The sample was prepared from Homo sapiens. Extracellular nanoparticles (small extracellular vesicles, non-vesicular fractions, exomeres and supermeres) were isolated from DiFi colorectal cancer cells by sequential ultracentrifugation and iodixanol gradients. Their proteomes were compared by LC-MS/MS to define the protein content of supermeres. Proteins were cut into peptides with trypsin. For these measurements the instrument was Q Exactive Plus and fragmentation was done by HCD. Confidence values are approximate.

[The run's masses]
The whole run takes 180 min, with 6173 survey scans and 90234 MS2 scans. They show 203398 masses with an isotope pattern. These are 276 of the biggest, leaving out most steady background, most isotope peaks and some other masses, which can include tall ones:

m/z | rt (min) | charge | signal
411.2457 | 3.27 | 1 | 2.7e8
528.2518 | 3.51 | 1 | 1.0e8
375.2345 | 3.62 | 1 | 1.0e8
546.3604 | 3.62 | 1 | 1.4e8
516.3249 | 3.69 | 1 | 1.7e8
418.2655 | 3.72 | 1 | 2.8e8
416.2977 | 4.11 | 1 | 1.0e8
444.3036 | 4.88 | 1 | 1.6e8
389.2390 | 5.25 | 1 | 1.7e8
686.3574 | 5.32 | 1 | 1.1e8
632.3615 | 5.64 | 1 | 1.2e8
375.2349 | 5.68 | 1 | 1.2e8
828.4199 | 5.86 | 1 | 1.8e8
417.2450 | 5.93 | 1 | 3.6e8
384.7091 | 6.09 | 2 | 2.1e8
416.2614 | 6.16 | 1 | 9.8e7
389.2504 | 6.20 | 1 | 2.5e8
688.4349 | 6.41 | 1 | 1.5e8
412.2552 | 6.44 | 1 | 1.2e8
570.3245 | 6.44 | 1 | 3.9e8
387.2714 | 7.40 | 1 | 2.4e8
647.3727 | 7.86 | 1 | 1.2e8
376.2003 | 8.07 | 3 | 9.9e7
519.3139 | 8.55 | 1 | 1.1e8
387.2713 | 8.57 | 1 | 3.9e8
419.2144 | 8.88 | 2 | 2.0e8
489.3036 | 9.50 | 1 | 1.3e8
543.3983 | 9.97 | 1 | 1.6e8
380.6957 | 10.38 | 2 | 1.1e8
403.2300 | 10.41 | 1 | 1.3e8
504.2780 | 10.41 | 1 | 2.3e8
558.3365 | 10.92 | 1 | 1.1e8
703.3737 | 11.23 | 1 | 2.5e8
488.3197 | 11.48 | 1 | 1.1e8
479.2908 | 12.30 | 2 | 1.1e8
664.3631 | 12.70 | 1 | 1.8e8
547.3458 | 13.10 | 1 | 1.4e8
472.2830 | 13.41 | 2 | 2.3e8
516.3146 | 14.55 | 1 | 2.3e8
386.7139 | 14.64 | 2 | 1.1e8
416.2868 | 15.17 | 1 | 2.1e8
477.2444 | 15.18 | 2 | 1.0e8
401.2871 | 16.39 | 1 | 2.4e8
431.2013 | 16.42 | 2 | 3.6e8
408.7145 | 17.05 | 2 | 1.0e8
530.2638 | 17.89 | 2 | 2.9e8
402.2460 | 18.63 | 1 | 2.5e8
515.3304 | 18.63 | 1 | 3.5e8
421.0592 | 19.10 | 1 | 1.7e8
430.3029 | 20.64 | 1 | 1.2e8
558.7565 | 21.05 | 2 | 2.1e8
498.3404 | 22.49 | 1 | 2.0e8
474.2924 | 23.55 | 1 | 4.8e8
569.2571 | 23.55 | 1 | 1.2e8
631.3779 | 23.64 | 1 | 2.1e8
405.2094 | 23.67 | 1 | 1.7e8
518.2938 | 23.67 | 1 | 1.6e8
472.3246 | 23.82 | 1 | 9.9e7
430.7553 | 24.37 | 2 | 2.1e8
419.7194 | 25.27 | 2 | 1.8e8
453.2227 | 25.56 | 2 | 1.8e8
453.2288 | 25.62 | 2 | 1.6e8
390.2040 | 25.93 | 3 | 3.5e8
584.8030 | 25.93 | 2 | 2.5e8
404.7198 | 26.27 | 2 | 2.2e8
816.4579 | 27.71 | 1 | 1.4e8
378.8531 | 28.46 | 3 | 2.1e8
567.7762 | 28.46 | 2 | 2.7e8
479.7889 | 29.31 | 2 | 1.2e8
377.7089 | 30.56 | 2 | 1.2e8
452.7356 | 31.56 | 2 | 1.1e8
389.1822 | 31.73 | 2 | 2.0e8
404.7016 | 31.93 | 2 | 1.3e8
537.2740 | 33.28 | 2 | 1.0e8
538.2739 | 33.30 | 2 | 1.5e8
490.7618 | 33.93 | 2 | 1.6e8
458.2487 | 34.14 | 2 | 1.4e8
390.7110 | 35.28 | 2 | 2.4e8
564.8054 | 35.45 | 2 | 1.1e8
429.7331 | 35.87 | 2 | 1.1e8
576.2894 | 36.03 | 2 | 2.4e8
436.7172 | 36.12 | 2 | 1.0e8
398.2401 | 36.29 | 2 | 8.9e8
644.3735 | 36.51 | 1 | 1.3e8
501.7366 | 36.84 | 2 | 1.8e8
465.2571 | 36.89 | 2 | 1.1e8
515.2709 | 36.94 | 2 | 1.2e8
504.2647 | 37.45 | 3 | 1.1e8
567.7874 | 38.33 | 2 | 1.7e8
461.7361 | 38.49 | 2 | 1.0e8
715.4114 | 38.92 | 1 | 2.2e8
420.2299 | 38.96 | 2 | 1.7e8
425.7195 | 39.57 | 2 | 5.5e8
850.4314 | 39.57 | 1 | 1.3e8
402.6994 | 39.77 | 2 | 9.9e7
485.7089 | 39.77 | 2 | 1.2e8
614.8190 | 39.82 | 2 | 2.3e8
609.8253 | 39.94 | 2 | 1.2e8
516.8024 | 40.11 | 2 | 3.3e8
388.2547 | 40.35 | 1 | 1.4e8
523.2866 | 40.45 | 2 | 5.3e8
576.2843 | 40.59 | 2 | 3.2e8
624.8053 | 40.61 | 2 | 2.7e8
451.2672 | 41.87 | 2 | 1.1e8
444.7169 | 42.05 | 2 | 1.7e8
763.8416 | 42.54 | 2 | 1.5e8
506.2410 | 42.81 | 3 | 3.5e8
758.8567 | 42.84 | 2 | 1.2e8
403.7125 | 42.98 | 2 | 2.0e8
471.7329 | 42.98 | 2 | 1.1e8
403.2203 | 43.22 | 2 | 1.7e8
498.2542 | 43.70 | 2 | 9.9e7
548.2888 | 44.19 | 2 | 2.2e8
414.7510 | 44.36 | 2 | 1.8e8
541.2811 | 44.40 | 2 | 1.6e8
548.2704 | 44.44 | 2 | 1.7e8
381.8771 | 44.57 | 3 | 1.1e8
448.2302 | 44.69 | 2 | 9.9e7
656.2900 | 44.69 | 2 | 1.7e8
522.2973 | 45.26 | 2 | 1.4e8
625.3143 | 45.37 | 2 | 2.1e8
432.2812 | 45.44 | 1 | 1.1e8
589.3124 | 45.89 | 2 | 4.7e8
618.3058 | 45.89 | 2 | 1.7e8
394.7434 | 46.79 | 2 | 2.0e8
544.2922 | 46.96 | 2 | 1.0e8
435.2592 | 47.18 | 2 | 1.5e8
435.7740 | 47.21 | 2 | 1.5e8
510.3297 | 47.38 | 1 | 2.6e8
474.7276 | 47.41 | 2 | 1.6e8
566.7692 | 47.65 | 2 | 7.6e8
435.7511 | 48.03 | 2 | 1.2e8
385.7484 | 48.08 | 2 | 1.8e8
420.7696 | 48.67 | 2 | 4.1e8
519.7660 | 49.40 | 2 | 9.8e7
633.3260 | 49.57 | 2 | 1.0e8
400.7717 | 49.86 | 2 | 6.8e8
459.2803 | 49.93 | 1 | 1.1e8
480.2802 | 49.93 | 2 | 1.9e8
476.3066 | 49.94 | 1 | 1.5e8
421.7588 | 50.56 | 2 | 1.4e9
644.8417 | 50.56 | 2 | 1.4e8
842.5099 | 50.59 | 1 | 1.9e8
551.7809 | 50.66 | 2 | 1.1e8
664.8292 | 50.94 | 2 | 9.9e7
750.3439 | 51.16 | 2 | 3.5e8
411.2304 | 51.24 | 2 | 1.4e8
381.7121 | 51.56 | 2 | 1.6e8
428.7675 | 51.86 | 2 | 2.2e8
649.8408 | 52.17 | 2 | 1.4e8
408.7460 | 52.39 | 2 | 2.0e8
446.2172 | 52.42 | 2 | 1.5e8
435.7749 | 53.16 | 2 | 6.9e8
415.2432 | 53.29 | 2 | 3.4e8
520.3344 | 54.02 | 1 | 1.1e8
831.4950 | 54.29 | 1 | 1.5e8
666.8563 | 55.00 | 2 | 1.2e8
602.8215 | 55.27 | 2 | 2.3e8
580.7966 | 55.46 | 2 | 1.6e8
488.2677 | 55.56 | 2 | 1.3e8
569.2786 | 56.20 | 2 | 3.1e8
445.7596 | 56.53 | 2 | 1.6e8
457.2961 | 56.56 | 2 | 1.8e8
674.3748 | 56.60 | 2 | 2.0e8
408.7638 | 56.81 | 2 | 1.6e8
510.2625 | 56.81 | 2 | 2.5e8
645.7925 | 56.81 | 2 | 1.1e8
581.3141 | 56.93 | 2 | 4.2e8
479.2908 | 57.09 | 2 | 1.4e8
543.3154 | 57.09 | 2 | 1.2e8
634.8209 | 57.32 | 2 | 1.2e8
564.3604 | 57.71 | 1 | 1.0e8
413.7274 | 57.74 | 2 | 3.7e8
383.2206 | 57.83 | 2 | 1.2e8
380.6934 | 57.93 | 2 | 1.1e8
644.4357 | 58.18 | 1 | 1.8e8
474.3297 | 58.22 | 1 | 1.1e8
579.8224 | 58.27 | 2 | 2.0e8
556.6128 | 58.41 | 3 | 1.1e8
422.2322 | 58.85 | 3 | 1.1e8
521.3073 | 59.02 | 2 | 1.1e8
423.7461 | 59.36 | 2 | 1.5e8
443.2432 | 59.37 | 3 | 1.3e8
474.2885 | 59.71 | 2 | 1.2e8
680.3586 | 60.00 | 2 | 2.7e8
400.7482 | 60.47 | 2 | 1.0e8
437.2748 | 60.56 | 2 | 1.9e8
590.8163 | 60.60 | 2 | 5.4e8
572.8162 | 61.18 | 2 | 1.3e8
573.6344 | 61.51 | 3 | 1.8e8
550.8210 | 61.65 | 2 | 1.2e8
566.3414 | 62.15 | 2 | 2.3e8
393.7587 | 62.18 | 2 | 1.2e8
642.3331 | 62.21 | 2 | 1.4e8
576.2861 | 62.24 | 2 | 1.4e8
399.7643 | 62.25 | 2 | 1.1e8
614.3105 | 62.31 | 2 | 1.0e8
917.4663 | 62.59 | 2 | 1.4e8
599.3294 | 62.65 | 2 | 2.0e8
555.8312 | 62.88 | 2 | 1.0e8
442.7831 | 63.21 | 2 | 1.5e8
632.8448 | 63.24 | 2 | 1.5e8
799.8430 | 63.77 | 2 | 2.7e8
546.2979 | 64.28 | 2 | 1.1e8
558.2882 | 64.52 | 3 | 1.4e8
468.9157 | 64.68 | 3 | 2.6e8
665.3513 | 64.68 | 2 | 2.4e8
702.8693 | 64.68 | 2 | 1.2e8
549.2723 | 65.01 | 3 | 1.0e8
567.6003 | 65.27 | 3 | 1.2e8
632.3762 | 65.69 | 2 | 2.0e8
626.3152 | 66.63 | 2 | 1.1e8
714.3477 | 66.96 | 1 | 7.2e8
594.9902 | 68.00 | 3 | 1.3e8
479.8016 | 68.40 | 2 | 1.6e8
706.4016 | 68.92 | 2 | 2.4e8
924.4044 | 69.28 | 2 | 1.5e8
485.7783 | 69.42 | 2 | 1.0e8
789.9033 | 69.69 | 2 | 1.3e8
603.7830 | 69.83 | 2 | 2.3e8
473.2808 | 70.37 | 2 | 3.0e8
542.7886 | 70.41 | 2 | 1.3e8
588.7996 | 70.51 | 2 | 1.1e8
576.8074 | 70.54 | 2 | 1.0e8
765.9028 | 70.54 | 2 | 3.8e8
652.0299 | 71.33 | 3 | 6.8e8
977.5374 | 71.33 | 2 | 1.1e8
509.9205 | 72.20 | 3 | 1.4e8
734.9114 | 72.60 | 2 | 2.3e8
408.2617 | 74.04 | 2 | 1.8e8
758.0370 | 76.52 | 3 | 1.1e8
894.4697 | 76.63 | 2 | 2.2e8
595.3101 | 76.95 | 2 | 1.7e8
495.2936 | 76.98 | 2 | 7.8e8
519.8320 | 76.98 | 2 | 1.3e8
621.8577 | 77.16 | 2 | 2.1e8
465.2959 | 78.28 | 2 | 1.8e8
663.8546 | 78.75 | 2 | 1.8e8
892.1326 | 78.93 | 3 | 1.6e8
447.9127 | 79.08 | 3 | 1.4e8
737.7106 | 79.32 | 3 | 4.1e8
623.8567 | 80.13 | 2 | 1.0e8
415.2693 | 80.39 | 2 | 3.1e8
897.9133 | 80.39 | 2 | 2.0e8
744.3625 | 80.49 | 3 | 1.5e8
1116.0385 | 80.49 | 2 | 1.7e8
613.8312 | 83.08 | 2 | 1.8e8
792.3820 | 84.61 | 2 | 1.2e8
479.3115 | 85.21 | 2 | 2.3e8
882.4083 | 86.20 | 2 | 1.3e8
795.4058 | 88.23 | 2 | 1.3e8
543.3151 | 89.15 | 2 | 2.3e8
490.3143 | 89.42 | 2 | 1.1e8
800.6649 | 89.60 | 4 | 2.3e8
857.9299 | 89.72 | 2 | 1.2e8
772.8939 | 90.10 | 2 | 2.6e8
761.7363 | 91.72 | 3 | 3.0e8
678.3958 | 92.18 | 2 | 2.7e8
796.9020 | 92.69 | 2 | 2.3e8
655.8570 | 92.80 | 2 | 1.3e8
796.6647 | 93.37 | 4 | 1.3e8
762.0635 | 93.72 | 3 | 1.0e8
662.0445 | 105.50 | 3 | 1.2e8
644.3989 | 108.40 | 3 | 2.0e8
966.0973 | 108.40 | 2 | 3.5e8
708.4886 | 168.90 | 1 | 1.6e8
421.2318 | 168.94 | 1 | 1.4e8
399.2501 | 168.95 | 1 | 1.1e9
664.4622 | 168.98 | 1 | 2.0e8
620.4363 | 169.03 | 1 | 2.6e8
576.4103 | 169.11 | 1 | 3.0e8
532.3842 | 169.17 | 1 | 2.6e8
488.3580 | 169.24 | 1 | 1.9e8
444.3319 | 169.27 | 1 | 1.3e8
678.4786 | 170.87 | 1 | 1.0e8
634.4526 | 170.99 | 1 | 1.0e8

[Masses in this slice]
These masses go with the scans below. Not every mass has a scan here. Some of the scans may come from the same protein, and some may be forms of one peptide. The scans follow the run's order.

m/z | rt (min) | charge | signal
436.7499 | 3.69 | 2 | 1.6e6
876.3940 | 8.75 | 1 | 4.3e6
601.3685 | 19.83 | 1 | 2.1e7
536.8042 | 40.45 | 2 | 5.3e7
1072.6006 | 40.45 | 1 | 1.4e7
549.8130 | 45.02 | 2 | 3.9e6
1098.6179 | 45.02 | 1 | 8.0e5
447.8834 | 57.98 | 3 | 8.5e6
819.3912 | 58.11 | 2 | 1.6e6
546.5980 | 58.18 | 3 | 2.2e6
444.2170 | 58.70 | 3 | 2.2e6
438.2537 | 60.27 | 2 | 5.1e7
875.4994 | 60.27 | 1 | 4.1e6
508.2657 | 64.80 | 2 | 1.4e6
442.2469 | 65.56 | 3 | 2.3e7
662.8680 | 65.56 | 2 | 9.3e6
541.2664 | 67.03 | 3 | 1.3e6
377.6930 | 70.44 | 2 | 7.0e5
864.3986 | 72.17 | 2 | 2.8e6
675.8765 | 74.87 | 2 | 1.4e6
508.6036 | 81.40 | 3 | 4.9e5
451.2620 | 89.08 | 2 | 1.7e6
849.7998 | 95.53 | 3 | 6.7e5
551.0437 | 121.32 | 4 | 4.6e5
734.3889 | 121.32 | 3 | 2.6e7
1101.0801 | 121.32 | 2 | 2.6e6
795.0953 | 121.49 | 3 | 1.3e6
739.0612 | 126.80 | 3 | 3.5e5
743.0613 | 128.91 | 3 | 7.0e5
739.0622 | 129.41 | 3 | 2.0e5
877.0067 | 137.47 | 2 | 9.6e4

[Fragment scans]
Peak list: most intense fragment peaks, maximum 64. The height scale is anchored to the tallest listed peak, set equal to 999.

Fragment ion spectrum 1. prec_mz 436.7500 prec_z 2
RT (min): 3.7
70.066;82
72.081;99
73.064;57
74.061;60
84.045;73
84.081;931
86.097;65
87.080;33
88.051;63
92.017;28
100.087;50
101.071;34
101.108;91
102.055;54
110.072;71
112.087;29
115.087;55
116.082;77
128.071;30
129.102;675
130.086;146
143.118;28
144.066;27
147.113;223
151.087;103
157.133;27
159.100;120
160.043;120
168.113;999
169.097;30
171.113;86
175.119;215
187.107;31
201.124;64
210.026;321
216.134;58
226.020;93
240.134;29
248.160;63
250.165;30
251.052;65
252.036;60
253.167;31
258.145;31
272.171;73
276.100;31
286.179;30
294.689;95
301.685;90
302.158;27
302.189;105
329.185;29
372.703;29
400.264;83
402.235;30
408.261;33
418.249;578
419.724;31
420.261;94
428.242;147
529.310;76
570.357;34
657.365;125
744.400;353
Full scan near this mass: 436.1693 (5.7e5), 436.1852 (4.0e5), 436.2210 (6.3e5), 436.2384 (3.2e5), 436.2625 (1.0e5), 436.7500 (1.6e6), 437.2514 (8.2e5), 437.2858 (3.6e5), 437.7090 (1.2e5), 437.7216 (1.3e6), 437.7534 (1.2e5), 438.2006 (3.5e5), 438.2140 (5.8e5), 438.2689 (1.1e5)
Shortlist: {"KSQEKPR": 0.99}
Peaks accounted for: imm. K-NH3 (84.081), y6+ (744.400), y1+ (175.119), parent-NH3++ (428.242), y5+ (657.365), a1+ (101.108), y3+ (400.264), imm. P (70.066), y4+ (529.310), y2+ (272.171), imm. E-H2O (84.045), b2+ (216.134), imm. E (102.055), imm. Q (101.071), y6++ (372.703), y5++ (329.185), imm. R-NH3 (112.087)

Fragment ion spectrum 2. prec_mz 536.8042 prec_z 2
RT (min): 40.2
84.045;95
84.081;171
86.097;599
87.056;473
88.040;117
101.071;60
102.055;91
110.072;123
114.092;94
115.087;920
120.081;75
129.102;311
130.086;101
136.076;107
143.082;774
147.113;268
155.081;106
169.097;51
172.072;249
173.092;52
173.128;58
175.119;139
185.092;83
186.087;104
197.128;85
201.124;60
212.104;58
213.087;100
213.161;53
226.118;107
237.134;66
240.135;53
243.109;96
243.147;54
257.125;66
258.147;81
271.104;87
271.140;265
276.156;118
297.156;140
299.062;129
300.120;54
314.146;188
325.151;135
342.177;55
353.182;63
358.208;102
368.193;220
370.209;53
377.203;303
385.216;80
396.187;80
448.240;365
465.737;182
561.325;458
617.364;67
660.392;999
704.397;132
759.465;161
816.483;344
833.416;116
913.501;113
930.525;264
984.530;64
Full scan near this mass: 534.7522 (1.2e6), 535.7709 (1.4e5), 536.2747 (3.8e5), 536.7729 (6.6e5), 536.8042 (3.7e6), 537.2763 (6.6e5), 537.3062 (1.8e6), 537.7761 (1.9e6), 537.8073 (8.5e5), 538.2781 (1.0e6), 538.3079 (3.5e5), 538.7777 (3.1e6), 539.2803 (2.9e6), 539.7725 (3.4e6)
Shortlist: {"AANGVVLATEK": 0.99}
Peaks accounted for: y6+ (660.392), a2+ (115.087), b2+ (143.082), imm. L/I (86.097), imm. N (87.056), y5+ (561.325), y4+ (448.240), y8+ (816.483), y1-H2O+ (129.102), y3+ (377.203), y1+ (147.113), int NGV (271.140), y9+ (930.525), int NG (172.072), b4+ (314.146), imm. K-NH3 (84.081), y7+ (759.465), y2+ (276.156), y9-NH3+ (913.501), int AT-H2O (155.081), int AN (186.087), y1-NH3+ (130.086), int ANG (243.109), imm. E-H2O (84.045), imm. E (102.055), y2-H2O+ (258.147), b5-NH3+ (396.187), b3+ (257.125), y10-NH3+ (984.530), int ANGV (342.177), int VL (213.161), int NGVV (370.209), int AT (173.092)

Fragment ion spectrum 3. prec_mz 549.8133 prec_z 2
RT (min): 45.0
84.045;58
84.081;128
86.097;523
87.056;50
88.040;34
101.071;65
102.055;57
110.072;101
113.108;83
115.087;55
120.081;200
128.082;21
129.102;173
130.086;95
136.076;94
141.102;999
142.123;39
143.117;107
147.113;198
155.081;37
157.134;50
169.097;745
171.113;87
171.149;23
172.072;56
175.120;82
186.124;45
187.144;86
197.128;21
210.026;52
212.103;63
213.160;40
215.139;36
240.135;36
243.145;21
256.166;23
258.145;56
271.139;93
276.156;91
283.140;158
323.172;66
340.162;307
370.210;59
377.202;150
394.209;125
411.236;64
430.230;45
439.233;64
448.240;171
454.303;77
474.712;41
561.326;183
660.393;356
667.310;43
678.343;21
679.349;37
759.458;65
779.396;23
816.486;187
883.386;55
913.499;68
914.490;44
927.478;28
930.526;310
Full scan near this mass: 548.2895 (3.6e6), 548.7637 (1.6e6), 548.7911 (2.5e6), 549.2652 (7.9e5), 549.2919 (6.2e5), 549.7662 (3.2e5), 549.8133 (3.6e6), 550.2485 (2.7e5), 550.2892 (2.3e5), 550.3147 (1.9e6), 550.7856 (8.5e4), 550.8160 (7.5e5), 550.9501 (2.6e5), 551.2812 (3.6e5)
Compared with scan 2, this peptide measures about 26.02 Da heavier. Shared peaks include scan 2's y2+, y3+, y4+, y5+, y6+, y7+, y8+ and y9+. Moved by the same mass: that scan's b2+ to 169.097, b3+ to 283.140, b4+ to 340.162.
Shortlist: {"(+26)-AANGVVLATEK": 0.85}
Peaks accounted for: a2+ (141.102), b2+ (169.097), imm. L/I (86.097), y6+ (660.393), y9+ (930.526), b4+ (340.162), y1+ (147.113), y8+ (816.486), y5+ (561.326), y1-H2O+ (129.102), y4+ (448.240), b3+ (283.140), y3+ (377.202), imm. K-NH3 (84.081), y1-NH3+ (130.086), int NGV (271.139), y2+ (276.156), y9-NH3+ (913.499), y7+ (759.458), a5+ (411.236), b5+ (439.233), int NGVV (370.210), imm. E-H2O (84.045), imm. E (102.055), y2-H2O+ (258.145), int NG (172.072), imm. N (87.056), y4-H2O+ (430.230), int VL (213.160), int GVV (256.166)

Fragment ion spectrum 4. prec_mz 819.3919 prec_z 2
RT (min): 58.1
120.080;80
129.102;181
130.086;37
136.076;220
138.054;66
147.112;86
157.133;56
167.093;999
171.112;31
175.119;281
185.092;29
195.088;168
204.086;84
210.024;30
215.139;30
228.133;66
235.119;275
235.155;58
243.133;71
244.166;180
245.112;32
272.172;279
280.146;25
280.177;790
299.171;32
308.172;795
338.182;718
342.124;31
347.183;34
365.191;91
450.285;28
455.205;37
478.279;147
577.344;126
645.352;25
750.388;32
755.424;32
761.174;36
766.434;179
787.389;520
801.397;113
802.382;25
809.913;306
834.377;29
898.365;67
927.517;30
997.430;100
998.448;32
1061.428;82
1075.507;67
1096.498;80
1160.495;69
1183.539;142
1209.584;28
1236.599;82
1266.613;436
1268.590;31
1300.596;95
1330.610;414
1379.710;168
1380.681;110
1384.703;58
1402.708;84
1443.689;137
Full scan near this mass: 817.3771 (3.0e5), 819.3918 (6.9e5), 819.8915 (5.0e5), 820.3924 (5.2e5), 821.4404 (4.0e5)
Shortlist: {"H(cam)IGLVYSGM(ox)GPDYR": 0.80, "(cam)-HIGLVYSGM(ox)GPDYR": 0.05}
Too few site-determining ions to place the modification firmly.
Peaks accounted for (first sequence): a1+ (167.093), b2+ (308.172), a2+ (280.177), y2+ (338.182), parent-CH4SO++ (787.389), y12-CH4SO+ (1266.613), y12+ (1330.610), y1+ (175.119), imm. Y (136.076), b4+ (478.279), y13+ (1443.689), b5+ (577.344), y9-CH4SO+ (997.430), b12+ (1300.596), b3+ (365.191), y9+ (1061.428), b12-CH4SO+ (1236.599), y10-CH4SO+ (1096.498), y10+ (1160.495), y8+ (898.365), b3-H2O+ (347.183), int IG (171.112), y8-CH4SO+ (834.377), a4+ (450.285), y11-CH4SO+ (1209.584)

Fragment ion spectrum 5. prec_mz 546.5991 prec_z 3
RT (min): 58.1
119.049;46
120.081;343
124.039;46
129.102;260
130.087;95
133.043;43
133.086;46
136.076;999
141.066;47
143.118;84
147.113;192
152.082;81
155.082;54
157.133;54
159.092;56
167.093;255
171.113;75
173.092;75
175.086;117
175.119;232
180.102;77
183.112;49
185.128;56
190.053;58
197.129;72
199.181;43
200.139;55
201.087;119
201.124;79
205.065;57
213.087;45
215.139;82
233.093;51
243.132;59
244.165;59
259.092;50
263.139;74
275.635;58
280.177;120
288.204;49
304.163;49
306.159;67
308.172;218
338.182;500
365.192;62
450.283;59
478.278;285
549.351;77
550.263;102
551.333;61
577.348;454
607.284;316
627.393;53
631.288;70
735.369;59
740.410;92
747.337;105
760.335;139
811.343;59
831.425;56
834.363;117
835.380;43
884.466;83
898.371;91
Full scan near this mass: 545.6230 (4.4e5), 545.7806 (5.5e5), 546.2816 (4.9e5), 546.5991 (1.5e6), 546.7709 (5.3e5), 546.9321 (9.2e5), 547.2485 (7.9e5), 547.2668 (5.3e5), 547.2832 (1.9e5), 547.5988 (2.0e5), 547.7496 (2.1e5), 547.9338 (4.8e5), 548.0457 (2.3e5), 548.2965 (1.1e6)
Shortlist: {"H(cam)IGLVYSGM(ox)GPDYR": 0.55, "(cam)-HIGLVYSGM(ox)GPDYR": 0.15}
Too few site-determining ions to place the modification firmly.
Peaks accounted for (first sequence): imm. Y (136.076), y2+ (338.182), b5+ (577.348), y5+ (607.284), b4+ (478.278), a1+ (167.093), y1+ (175.119), b2+ (308.172), a2+ (280.177), y7-CH4SO+ (747.337), y4+ (550.263), b6+ (740.410), y8+ (898.371), int IG-CO (143.118), b8+ (884.466), a5+ (549.351), int IG (171.113), int VY (263.139), b3+ (365.192), y7+ (811.343), a4+ (450.283), y4++ (275.635), int GM(ox) (205.065), int GP (155.082), int PD (213.087)

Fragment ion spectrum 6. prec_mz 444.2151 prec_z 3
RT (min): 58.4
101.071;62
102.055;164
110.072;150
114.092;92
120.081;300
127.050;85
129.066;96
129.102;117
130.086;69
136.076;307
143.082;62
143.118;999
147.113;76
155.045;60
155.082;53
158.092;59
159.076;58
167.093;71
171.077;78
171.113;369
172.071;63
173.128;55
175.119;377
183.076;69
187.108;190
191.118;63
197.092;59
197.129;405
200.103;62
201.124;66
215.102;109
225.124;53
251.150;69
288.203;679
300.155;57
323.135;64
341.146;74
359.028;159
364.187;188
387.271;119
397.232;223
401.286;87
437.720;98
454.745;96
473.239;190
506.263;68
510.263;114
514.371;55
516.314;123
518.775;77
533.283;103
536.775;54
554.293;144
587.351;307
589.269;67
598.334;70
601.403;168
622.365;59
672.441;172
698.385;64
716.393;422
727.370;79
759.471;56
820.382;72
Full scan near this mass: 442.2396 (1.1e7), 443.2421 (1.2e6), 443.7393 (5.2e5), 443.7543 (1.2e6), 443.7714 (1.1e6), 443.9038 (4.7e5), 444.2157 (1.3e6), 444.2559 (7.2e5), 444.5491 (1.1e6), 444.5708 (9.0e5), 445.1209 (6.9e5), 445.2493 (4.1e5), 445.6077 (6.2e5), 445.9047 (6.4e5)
Shortlist: {"GNDVAFH(cam)FNPR": 0.90}
Peaks accounted for: y1+ (175.119), imm. F (120.081), y7++ (473.239), y5++ (364.187), imm. H (110.072), y4+ (533.283), y6++ (437.720), y5+ (727.370), b2+ (172.071), b2-NH3+ (155.045), y1-NH3+ (158.092)

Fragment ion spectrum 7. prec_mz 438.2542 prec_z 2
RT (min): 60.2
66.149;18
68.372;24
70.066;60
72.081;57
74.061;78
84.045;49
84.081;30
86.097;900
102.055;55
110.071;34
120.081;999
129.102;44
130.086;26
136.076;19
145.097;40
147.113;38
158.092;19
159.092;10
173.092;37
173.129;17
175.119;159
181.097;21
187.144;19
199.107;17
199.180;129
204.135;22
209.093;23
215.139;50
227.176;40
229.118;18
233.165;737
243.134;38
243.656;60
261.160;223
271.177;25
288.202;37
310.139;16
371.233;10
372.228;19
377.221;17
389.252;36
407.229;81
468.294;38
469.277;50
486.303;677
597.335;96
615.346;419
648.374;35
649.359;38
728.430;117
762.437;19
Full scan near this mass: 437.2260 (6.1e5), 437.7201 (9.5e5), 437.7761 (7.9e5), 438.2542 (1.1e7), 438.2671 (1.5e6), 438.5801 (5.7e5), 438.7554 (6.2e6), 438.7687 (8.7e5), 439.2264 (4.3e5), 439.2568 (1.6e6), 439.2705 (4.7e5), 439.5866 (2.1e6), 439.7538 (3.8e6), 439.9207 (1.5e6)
Shortlist: {"FLEPTLR": 0.99}
Peaks accounted for: imm. F (120.081), imm. L/I (86.097), a2+ (233.165), y4+ (486.303), y5+ (615.346), b2+ (261.160), y1+ (175.119), y6+ (728.430), y5-H2O+ (597.335), imm. T (74.061), y4++ (243.656), imm. P (70.066), imm. E (102.055), int TL (215.139), y4-NH3+ (469.277), imm. E-H2O (84.045), int LE (243.134), y4-H2O+ (468.294), y2+ (288.202), y3+ (389.252), y2-NH3+ (271.177), int PT-H2O (181.097), y3-NH3+ (372.228), y1-NH3+ (158.092), int TL-CO (187.144), int PT (199.107)

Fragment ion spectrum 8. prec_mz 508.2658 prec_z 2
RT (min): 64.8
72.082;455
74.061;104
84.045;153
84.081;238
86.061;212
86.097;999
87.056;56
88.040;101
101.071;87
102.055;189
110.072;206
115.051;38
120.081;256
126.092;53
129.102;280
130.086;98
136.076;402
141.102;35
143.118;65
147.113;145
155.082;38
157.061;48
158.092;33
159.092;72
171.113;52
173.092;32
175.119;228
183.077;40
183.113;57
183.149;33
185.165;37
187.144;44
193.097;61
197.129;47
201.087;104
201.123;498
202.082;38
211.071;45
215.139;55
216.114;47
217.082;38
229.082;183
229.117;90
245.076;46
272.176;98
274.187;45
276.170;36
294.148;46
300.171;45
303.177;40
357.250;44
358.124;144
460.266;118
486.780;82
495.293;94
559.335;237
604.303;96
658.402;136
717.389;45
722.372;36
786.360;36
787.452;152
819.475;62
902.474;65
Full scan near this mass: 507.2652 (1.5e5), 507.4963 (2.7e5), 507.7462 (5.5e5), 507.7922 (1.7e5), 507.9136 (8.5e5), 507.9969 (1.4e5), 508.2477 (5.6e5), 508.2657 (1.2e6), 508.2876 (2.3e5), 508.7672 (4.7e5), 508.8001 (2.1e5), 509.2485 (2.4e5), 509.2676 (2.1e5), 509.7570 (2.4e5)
Shortlist: {"(ac)-ADEVVWVR": 0.85}
Peaks accounted for: imm. V (72.082), y4+ (559.335), y1+ (175.119), a1+ (86.061), imm. E (102.055), b2+ (229.082), imm. E-H2O (84.045), y6+ (787.452), b3+ (358.124), y5+ (658.402), y3+ (460.266), a2+ (201.087), imm. D (88.040), imm. W (159.092), y7+ (902.474), b2-H2O+ (211.071), y2+ (274.187), y1-NH3+ (158.092)

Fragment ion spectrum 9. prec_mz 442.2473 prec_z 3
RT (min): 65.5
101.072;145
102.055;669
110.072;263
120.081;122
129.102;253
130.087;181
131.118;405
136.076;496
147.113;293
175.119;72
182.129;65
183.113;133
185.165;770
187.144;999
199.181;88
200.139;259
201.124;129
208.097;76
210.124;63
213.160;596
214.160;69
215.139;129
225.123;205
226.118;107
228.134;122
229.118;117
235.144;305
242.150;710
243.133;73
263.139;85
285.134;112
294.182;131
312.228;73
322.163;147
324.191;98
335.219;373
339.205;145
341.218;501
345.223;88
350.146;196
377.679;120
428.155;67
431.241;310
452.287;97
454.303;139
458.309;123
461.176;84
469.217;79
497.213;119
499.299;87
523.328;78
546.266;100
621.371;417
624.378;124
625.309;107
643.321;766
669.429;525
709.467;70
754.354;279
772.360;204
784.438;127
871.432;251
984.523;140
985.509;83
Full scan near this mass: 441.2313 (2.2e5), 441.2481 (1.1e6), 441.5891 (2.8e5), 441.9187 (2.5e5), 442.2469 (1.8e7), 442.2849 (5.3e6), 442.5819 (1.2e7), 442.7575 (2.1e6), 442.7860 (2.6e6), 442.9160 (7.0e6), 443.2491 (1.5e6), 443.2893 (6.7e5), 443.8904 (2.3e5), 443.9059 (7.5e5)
Shortlist: {"IQVLVEPDHFK": 0.99}
Peaks accounted for: y5+ (643.321), b2+ (242.150), imm. E (102.055), b3+ (341.218), y3+ (431.241), y1+ (147.113), y6-H2O+ (754.354), imm. H (110.072), y1-H2O+ (129.102), y7+ (871.432), b2-NH3+ (225.123), y6+ (772.360), int PDH (350.146), y1-NH3+ (130.087), y5++ (322.163), imm. Q (101.072), y8+ (984.523), b4+ (454.303), y2+ (294.182), imm. F (120.081), y6-H2O++ (377.679), int PDHF (497.213), y5-H2O+ (625.309), y4+ (546.266), b3-NH3+ (324.191), int VLV (312.228)

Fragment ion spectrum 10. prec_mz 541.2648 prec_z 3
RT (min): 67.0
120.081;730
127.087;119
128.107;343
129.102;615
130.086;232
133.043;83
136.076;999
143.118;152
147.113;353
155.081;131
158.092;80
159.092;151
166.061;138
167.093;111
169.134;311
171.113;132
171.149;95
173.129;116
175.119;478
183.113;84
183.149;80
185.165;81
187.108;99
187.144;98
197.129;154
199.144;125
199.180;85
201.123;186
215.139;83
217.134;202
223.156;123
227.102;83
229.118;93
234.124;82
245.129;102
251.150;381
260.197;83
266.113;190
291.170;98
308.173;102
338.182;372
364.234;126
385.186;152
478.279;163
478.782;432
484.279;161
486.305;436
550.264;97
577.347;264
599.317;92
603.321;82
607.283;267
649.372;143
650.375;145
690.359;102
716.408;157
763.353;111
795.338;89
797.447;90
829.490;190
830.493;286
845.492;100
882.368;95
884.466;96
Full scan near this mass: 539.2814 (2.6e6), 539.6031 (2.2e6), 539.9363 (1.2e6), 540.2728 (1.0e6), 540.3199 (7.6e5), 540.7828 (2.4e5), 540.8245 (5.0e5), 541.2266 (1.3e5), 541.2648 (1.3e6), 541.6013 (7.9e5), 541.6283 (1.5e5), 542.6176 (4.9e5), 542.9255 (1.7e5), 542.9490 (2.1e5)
Shortlist: {"H(cam)IGLVYSGMGPDYR": 0.30, "(cam)-HIGLVYSGMGPDYR": 0.25}
Too few site-determining ions to place the modification firmly.
Peaks accounted for (first sequence): imm. Y (136.076), y1+ (175.119), y2+ (338.182), y5+ (607.283), b5+ (577.347), b4+ (478.279), a1+ (167.093), b2+ (308.173), y4+ (550.264), b8+ (884.466), y7+ (795.338), y1-NH3+ (158.092)

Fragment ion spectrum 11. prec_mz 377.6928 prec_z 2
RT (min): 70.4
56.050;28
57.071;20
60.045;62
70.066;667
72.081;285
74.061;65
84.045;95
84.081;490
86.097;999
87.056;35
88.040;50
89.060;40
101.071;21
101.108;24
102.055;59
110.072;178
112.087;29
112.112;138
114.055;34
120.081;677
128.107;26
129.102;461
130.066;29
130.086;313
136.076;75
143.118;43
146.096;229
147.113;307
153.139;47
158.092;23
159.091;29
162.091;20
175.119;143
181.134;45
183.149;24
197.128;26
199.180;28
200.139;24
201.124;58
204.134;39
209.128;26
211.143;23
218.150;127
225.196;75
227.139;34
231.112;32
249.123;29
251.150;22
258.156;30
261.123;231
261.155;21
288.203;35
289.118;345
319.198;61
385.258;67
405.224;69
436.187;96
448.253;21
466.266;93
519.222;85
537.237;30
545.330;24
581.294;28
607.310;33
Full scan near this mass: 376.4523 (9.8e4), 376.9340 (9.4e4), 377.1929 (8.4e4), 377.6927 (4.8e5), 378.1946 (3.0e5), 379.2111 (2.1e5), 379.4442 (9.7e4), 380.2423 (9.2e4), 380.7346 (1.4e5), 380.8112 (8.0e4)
Shortlist: no reliable match

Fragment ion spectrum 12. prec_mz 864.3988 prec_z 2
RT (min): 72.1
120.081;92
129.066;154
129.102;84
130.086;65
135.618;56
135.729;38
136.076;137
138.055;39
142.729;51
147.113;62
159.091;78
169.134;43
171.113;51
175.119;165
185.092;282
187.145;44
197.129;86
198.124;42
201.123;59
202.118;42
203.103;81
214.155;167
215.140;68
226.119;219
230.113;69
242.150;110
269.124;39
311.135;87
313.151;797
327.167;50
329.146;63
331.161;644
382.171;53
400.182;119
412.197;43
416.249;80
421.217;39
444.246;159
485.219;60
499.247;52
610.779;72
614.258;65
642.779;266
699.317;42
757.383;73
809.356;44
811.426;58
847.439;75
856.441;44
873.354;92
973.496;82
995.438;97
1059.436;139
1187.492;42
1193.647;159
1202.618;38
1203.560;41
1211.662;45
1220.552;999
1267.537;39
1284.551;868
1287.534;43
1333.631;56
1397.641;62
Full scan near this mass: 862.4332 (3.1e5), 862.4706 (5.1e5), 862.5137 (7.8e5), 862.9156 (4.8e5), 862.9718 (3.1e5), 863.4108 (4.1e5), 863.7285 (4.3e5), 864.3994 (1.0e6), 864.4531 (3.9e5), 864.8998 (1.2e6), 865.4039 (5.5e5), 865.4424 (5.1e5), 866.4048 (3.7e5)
Shortlist: {"TTQIPQWC(cam)VEYM(ox)R": 0.99}
Peaks accounted for: y9-CH4SO+ (1220.552), y9+ (1284.551), b3-H2O+ (313.151), b3+ (331.161), b2-H2O+ (185.092), y9++ (642.779), int PQ (226.119), int QI-CO (214.155), y1+ (175.119), b4+ (444.246), y7+ (1059.436), imm. Y (136.076), int QI (242.150), y7-CH4SO+ (995.438), y6+ (873.354), b2+ (203.103), a4+ (416.249), imm. W (159.091), y9-CH4SO++ (610.779), int TQ (230.113), y4+ (614.258), y10+ (1397.641), y3+ (485.219), y10-CH4SO+ (1333.631), y6-CH4SO+ (809.356), int PQW (412.197), y8+ (1187.492), y10++ (699.317), int PQ-CO (198.124), int TQ-CO (202.118), y3-CH4SO+ (421.217), y9-NH3+ (1267.537)

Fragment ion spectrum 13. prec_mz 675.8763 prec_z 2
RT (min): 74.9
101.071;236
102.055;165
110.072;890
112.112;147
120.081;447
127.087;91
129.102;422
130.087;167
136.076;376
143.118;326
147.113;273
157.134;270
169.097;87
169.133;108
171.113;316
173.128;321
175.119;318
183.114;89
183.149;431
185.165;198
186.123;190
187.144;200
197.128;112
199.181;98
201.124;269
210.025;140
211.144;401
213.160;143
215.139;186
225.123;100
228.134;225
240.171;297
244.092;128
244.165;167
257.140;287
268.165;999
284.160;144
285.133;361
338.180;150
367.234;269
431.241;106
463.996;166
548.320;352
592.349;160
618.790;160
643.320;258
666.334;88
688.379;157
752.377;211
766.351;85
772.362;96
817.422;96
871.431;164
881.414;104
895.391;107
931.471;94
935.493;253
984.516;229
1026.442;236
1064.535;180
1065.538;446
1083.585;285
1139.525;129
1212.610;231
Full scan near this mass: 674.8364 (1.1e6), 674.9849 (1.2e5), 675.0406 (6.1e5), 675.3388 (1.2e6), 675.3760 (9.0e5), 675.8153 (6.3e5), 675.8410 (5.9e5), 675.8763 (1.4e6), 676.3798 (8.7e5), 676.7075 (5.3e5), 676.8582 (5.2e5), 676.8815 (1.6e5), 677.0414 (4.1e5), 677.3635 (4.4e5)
Compared with scan 9, the neutral mass is about 26.02 Da heavier. Shared peaks include that scan's y1+, y3+, y5+, y6+, y7+ and y8+. Moved by the same mass: that scan's b2+ to 268.165, b3+ to 367.234.
Shortlist: {"(+26)-IQVLVEPDHFK": 0.85}
Peaks accounted for: b2+ (268.165), imm. H (110.072), imm. F (120.081), y1-H2O+ (129.102), a2+ (240.171), y9+ (1083.585), y1+ (147.113), b3+ (367.234), y5+ (643.320), imm. Q (101.071), y8+ (984.516), y1-NH3+ (130.087), imm. E (102.055), y7+ (871.431), a1+ (112.112), y3+ (431.241), y6+ (772.362)

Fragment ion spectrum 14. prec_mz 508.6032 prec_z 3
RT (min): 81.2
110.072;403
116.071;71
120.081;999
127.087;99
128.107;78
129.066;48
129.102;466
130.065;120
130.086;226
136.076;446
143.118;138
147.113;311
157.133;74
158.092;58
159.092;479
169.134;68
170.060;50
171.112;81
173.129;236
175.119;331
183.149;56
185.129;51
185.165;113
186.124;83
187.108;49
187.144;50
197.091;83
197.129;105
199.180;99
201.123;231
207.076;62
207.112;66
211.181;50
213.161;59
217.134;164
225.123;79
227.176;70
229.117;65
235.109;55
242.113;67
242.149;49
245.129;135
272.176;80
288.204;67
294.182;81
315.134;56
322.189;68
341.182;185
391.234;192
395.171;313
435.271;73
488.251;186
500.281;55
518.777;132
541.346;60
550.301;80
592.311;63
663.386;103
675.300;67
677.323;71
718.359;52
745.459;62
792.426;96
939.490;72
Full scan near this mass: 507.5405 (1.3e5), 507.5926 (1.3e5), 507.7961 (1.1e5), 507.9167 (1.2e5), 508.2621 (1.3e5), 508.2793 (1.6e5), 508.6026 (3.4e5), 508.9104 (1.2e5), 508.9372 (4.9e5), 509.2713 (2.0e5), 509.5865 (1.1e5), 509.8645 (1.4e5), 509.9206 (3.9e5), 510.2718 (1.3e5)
Shortlist: {"(+26)-QSVFPFESGKPFK": 0.85}
Peaks accounted for: imm. F (120.081), y1-H2O+ (129.102), y1+ (147.113), y1-NH3+ (130.086), y3+ (391.234), b4+ (488.251), b3+ (341.182), y9++ (518.777), y6+ (663.386), a1+ (127.087), y7+ (792.426), y2+ (294.182), y8+ (939.490), b2+ (242.113), y10++ (592.311)

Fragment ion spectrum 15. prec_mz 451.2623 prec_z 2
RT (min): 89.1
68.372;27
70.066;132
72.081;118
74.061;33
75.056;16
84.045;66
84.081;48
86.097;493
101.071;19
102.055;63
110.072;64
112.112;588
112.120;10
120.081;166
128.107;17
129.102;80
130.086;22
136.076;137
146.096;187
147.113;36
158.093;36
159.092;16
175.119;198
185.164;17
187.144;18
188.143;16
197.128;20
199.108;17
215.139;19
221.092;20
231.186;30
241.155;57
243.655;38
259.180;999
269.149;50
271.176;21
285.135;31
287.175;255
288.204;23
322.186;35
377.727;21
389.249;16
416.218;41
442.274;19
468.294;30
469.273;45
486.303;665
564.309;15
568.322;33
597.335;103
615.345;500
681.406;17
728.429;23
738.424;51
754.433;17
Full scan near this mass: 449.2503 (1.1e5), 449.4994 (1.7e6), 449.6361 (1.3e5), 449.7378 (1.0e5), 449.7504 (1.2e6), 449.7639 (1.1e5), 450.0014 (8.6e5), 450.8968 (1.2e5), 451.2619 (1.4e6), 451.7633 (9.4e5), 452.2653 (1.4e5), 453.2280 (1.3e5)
Compared with scan 7, this peptide measures about 26.02 Da heavier. Shared peaks include that scan's y1+, y2+, y3+, y4+, y4++, y5+ and y6+. Moved by the same mass: that scan's b2+ to 287.175.
Shortlist: {"(+26)-FLEPTLR": 0.85}
Peaks accounted for: a2+ (259.180), y4+ (486.303), y5+ (615.345), imm. L/I (86.097), b2+ (287.175), y1+ (175.119), a1+ (146.096), imm. F (120.081), imm. P (70.066), y5-H2O+ (597.335), imm. E-H2O (84.045), imm. E (102.055), y4-NH3+ (469.273), b3+ (416.218), y4++ (243.655), y1-NH3+ (158.093), imm. T (74.061), y4-H2O+ (468.294), y6+ (728.429), y2+ (288.204), y2-NH3+ (271.176), int TL-H2O (197.128), int TL (215.139), int TL-CO (187.144), int PT (199.108), y3+ (389.249)

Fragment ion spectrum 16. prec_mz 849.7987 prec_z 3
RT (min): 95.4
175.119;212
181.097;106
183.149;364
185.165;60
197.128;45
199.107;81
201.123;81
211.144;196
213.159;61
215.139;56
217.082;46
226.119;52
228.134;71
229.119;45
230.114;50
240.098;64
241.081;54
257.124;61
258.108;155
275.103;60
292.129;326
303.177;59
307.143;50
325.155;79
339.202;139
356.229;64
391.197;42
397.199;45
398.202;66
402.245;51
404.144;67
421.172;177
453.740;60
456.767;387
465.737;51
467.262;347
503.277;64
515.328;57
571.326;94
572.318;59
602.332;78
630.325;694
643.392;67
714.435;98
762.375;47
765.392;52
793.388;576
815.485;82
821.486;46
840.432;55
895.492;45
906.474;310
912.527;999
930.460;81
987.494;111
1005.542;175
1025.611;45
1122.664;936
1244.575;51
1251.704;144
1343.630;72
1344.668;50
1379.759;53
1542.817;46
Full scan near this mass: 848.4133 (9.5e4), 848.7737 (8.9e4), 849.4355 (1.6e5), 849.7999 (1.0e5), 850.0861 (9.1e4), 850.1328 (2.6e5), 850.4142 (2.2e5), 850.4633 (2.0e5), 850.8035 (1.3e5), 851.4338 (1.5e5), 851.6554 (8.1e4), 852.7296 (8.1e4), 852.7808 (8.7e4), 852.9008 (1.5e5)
Shortlist: {"(+26)-LAQQYYLVYQEPIPTAQLVQR": 0.90}
Peaks accounted for: y8+ (912.527), y10+ (1122.664), b5+ (630.325), b6+ (793.388), y8++ (456.767), a2+ (183.149), b4+ (467.262), int QY (292.129), b7+ (906.474), y1+ (175.119), b2+ (211.144), int YQE (421.172), b8+ (1005.542), int QE (258.108), y11+ (1251.704), b3+ (339.202), int PT-H2O (181.097), int PT (199.107), a5+ (602.332), int VQ (228.134), y5+ (643.392), int PTAQ (398.202), int QE-H2O (240.098), int LV (213.159), int QQ (257.124), int LV-CO (185.165), y2+ (303.177), y4+ (515.328), y12+ (1379.759), a6+ (765.392), y3+ (402.245), int QE-CO (230.114), y13+ (1542.817), y9+ (1025.611), y8-NH3+ (895.492), int VYQ (391.197)

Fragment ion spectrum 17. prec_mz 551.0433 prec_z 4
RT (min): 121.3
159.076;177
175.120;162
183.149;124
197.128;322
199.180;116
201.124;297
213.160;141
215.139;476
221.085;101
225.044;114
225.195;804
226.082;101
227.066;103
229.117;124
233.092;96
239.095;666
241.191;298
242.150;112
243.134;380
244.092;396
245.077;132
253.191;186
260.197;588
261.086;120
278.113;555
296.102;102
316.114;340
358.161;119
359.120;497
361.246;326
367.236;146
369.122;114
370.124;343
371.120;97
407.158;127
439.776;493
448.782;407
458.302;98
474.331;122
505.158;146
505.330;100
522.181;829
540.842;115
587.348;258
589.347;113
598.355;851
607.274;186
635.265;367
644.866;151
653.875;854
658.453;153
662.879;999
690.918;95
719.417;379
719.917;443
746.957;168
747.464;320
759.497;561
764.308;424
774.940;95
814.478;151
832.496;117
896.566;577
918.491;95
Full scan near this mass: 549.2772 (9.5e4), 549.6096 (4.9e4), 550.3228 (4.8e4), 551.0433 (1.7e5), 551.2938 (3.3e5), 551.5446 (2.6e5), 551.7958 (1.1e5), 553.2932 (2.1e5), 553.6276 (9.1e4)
Shortlist: {"YNEDLELEDAIHTAILTLK": 0.99}
Peaks accounted for: y12++ (662.879), y12-H2O++ (653.875), y11++ (598.355), b4+ (522.181), y2+ (260.197), y8+ (896.566), y7+ (759.497), b2+ (278.113), int NED (359.120), y8-H2O++ (439.776), int LT (215.139), y13++ iso1 (719.917), b6+ (764.308), y8++ (448.782), int NE (244.092), int LE (243.134), y13++ (719.417), b5+ (635.265), int EDA (316.114), y3+ (361.246), int LT-H2O (197.128), int DL-CO (201.124), a5+ (607.274), y6+ (658.453), b4-NH3+ (505.158), int ED (245.077), b3+ (407.158), int DL (229.117), y4+ (474.331), b2-NH3+ (261.086), int EDL (358.161), y10++ (540.842), y11-H2O++ (589.347), int ED-H2O (227.066), int NE-H2O (226.082), y9++ (505.330), y14-H2O++ (774.940)

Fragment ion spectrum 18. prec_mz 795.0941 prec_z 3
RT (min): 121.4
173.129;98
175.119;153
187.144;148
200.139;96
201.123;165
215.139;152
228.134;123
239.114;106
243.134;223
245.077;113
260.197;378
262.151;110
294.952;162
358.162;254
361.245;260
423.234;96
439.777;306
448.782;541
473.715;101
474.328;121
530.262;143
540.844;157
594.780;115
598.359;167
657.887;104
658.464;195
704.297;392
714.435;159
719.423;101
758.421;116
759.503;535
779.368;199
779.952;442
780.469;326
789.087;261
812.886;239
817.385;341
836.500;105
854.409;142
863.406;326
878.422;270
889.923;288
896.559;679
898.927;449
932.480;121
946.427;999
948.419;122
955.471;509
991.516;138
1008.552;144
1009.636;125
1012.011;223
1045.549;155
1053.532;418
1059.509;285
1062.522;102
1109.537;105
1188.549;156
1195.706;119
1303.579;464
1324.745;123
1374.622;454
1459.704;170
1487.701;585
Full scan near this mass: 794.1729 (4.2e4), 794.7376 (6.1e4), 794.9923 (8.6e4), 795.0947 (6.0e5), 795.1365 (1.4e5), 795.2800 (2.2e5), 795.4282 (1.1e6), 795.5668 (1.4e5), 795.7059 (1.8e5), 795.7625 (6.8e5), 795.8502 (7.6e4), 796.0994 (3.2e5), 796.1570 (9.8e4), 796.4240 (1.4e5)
Shortlist: not identified

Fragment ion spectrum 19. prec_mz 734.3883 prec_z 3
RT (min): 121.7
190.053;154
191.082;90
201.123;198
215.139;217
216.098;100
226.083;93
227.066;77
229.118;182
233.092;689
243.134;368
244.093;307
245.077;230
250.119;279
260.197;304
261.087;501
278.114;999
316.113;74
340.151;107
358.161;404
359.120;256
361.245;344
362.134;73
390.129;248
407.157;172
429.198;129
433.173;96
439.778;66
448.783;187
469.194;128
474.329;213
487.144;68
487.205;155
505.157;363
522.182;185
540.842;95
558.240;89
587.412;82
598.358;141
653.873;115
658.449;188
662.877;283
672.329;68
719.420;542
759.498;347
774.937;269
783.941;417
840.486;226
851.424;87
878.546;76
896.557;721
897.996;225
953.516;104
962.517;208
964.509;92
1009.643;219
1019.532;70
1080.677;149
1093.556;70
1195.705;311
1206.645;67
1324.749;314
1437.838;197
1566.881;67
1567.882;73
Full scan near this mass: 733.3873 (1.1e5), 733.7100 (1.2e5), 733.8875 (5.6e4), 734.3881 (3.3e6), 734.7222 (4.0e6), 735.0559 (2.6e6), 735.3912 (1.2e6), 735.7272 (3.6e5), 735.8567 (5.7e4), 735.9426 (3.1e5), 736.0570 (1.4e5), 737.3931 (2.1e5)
Same neutral mass as scan 17, in a different charge state and at about the same time. The peaks in common include that scan's y6+, y7+, y8+, y8++, y10++, y11++, y12++ and y13++.
Shortlist: {"YNEDLELEDAIHTAILTLK": 0.99}
Peaks accounted for: b2+ (278.114), y8+ (896.557), y13++ (719.420), b2-NH3+ (261.087), y14++ (783.941), int EDL (358.161), int LE (243.134), b4-NH3+ (505.157), y7+ (759.498), y3+ (361.245), y12+ (1324.749), y11+ (1195.705), int NE (244.093), y2+ (260.197), y12++ (662.877), a2+ (250.119), y14-H2O++ (774.937), int NED (359.120), b3-NH3+ (390.129), int ED (245.077), y15++ (840.486), y16++ (897.996), y9+ (1009.643), int LT (215.139), y4+ (474.329), y17++ (962.517), int DL-CO (201.123), y13+ (1437.838), y6+ (658.449), y8++ (448.783), b4+ (522.182), int DL (229.118), b3+ (407.157), int EDLE (487.205), y10+ (1080.677), y11++ (598.358), int LEDA (429.198), y12-H2O++ (653.873), int EDL-H2O (340.151), y17-H2O++ (953.516), int NE-CO (216.098), y10++ (540.842), int NE-H2O (226.083), y5+ (587.412), int ED-H2O (227.066), y8-H2O+ (878.546), int EDA (316.113), y14+ iso1 (1567.882), y18++ (1019.532), y14+ (1566.881), y8-H2O++ (439.778)

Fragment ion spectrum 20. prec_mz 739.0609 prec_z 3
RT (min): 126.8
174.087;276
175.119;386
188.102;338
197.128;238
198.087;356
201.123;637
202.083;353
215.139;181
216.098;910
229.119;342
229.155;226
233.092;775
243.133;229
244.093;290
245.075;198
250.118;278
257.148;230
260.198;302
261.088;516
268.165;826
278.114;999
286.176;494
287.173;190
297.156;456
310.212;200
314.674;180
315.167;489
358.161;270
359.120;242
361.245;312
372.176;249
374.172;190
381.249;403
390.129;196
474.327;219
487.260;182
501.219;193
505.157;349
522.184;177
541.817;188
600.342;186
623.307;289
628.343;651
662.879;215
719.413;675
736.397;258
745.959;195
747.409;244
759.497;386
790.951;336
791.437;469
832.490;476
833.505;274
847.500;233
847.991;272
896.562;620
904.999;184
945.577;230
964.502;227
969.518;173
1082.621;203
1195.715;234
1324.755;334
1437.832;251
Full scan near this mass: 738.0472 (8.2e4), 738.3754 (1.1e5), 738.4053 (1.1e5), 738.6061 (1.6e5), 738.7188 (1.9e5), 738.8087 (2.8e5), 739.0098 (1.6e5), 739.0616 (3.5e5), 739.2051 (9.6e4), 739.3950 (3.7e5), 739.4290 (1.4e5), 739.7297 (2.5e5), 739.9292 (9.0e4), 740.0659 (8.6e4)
Compared with scan 17, this peptide measures about 14.02 Da heavier. Recurring here: that scan's b4+, y2+, y3+, y4+, y7+, y8+, y12++ and y13++.
Shortlist: {"YNEDLE(me)LEDAIHTAILTLK": 0.90}
Peaks accounted for: b2+ (278.114), int TAI-H2O (268.165), y13++ (719.413), y8+ (896.562), b2-NH3+ (261.088), int TAI (286.176), y7+ (759.497), b4-NH3+ (505.157), y14++ (790.951), y12+ (1324.755), y3+ (361.245), y2+ (260.198), a2+ (250.118), int EDL (358.161), y13+ (1437.832), int DLE(me) (372.176), int NED (359.120), y11+ (1195.715), y15++ (847.500), y4-NH3++ (229.155), y4+ (474.327), y12++ (662.879), b3-NH3+ (390.129), int EDLE(me) (501.219), y16++ (904.999), b4+ (522.184), y17++ (969.518)

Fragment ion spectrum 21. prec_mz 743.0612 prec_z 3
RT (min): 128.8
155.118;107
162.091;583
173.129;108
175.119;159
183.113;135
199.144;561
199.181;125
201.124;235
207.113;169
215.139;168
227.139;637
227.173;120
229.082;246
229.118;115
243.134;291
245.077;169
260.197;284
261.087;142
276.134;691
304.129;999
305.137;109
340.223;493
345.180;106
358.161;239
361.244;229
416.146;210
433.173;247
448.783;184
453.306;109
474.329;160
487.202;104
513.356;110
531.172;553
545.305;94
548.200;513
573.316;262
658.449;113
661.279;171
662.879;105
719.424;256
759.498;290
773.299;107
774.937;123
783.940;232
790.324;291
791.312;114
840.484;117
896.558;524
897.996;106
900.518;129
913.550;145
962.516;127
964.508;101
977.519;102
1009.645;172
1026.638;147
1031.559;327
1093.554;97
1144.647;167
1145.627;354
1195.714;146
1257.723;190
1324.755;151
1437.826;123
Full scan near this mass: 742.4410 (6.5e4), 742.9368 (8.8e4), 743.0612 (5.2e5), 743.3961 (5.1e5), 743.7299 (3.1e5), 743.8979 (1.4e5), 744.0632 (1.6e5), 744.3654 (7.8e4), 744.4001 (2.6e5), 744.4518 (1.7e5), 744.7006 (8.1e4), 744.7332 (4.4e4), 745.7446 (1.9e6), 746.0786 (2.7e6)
Compared with scan 17, this peptide measures about 26.02 Da heavier. Recurring here: scan 17's y3+, y4+, y6+, y7+, y8+, y8++, y12++ and y13++. Moved by the same mass: scan 17's b2+ to 304.129, b3+ to 433.173, b4+ to 548.200, b5+ to 661.279, b6+ to 790.324.
Shortlist: {"(+26)-YNEDLELEDAIHTAILTLK": 0.85}
Peaks accounted for: b2+ (304.129), a2+ (276.134), a1+ (162.091), b4-NH3+ (531.172), y8+ (896.558), b4+ (548.200), int LE (243.134), b6+ (790.324), y7+ (759.498), y2+ (260.197), y13++ (719.424), b3+ (433.173), int EDL (358.161), int DL-CO (201.124), y14++ (783.940), y3+ (361.244), b3-NH3+ (416.146), y8++ (448.783), y9+ (1009.645), b5+ (661.279), int ED (245.077), int LT (215.139), y4+ (474.329), y12+ (1324.755), y11+ (1195.714), y17++ (962.516), int IL-CO (199.181), y14-H2O++ (774.937), y13+ (1437.826), int IL (227.173), y15++ (840.484), int DL (229.118), y6+ (658.449), b6-NH3+ (773.299), y16++ (897.996), y12++ (662.879), int EDLE (487.202)

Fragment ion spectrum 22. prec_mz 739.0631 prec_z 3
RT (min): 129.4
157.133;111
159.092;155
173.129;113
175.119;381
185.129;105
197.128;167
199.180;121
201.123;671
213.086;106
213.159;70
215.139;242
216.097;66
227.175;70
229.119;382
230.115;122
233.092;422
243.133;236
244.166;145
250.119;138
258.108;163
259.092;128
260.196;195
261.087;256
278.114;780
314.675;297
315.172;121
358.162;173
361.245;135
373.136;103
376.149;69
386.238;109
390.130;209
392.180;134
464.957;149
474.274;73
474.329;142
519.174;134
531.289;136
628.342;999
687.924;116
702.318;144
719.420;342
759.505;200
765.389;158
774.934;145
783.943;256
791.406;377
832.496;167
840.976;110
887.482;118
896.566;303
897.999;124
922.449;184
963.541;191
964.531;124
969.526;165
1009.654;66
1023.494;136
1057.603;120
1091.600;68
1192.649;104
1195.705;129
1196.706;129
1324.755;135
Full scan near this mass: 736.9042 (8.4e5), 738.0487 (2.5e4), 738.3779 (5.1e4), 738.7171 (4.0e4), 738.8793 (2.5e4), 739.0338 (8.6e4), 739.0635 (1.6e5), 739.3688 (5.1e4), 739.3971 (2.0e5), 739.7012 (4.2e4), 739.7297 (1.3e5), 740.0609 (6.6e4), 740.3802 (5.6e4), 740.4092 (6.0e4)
The same precursor as scan 20, but 3 min later. A modification may sit on another residue here, which would move the fragments between the two sites. Recurring here: scan 20's y3+, y4+, y7+, y8+, y11+, y12+, y13++ and y17++.
Shortlist: {"YNE(me)DLELEDAIHTAILTLK": 0.85, "YNED(me)LELEDAIHTAILTLK": 0.05}
Too few site-determining ions to place the modification firmly.
Peaks accounted for (first sequence): b2+ (278.114), y13++ (719.420), y8+ (896.566), y14++ (783.943), b2-NH3+ (261.087), y7+ (759.505), y2+ (260.196), int DLE (358.162), y17++ (969.526), y14-H2O++ (774.934), y4+ (474.329), a2+ (250.119), y3+ (361.245), y12+ (1324.755), b4-NH3+ (519.174), y11+ (1195.705), y11+ iso1 (1196.706), y16++ (897.999), int NE(me)D (373.136)

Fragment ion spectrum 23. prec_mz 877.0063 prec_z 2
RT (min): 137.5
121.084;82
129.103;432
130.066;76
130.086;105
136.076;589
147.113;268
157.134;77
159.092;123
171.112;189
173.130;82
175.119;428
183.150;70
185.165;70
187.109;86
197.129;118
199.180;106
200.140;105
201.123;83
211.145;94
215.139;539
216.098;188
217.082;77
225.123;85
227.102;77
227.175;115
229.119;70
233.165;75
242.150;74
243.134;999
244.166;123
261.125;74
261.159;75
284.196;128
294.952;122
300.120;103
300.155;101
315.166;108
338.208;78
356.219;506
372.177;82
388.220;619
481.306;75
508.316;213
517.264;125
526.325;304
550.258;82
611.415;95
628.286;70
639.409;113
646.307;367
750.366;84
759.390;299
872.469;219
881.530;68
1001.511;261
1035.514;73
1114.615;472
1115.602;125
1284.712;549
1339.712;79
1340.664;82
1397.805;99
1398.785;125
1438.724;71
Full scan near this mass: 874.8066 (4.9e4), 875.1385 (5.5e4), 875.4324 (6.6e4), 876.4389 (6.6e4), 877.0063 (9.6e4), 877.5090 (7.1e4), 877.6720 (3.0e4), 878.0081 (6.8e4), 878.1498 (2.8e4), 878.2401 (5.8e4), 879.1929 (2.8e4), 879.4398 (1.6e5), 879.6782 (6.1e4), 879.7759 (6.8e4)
Shortlist: {"ELLLGLLELIEEPSGK": 0.99}
Peaks accounted for: b2+ (243.134), y4+ (388.220), y12+ (1284.712), a2+ (215.139), b3+ (356.219), y10+ (1114.615), y1-H2O+ (129.103), y6+ (646.307), b5+ (526.325), y7+ (759.390), y1+ (147.113), y9+ (1001.511), y8+ (872.469), b5-H2O+ (508.316), int LG (171.112), int LLG (284.196), y5+ (517.264), int LL (227.175), b6+ (639.409), int LL-CO (199.180), y1-NH3+ (130.086), y13+ (1397.805), a6+ (611.415), y2-NH3+ (187.109), b2-H2O+ (225.123), int IEE (372.177), b3-H2O+ (338.208), int EP (227.102), y6-H2O+ (628.286), b8+ (881.530)

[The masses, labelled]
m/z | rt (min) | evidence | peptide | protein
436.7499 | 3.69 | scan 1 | KSQEKPR | DARS1
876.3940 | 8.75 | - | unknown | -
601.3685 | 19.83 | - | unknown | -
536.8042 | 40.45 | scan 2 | AANGVVLATEK | PSMA2
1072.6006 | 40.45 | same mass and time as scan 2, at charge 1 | AANGVVLATEK | PSMA2
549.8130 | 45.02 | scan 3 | (+26)-AANGVVLATEK | PSMA2
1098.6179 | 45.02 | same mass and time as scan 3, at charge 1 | (+26)-AANGVVLATEK | PSMA2
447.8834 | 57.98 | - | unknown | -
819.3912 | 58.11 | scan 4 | H(cam)IGLVYSGM(ox)GPDYR (site uncertain) | PSMA2
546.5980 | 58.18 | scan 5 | H(cam)IGLVYSGM(ox)GPDYR (uncertain) | PSMA2, if the peptide is right
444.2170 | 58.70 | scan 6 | GNDVAFH(cam)FNPR | LGALS3
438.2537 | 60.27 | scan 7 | FLEPTLR | DARS1
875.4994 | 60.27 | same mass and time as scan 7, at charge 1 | FLEPTLR | DARS1
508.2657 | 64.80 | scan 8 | (ac)-ADEVVWVR | DARS1
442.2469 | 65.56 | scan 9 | IQVLVEPDHFK | LGALS3
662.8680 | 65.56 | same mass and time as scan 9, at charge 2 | IQVLVEPDHFK | LGALS3
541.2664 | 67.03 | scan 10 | H(cam)IGLVYSGMGPDYR (only a guess) | PSMA2, if the peptide is right
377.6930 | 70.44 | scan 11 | unknown | -
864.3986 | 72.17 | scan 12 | TTQIPQWC(cam)VEYM(ox)R | DHX15
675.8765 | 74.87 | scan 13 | (+26)-IQVLVEPDHFK | LGALS3
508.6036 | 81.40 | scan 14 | (+26)-QSVFPFESGKPFK | LGALS3
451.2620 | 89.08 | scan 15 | (+26)-FLEPTLR | DARS1
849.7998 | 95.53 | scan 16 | (+26)-LAQQYYLVYQEPIPTAQLVQR | PSMA2
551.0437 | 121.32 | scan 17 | YNEDLELEDAIHTAILTLK | PSMA2
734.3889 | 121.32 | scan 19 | YNEDLELEDAIHTAILTLK | PSMA2
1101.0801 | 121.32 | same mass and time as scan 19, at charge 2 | YNEDLELEDAIHTAILTLK | PSMA2
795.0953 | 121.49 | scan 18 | unknown | -
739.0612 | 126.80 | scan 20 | YNEDLE(me)LEDAIHTAILTLK | PSMA2
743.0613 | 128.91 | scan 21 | (+26)-YNEDLELEDAIHTAILTLK | PSMA2
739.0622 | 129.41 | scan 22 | YNE(me)DLELEDAIHTAILTLK (site uncertain) | PSMA2
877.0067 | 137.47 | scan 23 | ELLLGLLELIEEPSGK | GLMN

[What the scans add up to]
- Scans 1, 7, 8 and 15: 3 peptides of Aspartate--tRNA ligase, cytoplasmic (DARS1, P14868). These scans cover residues 9-15, 56-63 and 339-345 of its 501 residues.
- Scans 2, 3, 4, 16, 17, 19, 20, 21 and 22: 4 peptides of Proteasome subunit alpha type-2 (PSMA2, P25787). These scans cover residues 40-50, 71-84, 93-113 and 178-196 of its 234 residues. Scans 5 and 10 may belong here too.
- Scans 6, 9, 13 and 14: 3 peptides of Galectin-3 (LGALS3, P17931). These scans cover residues 152-162 and 187-210 of its 250 residues.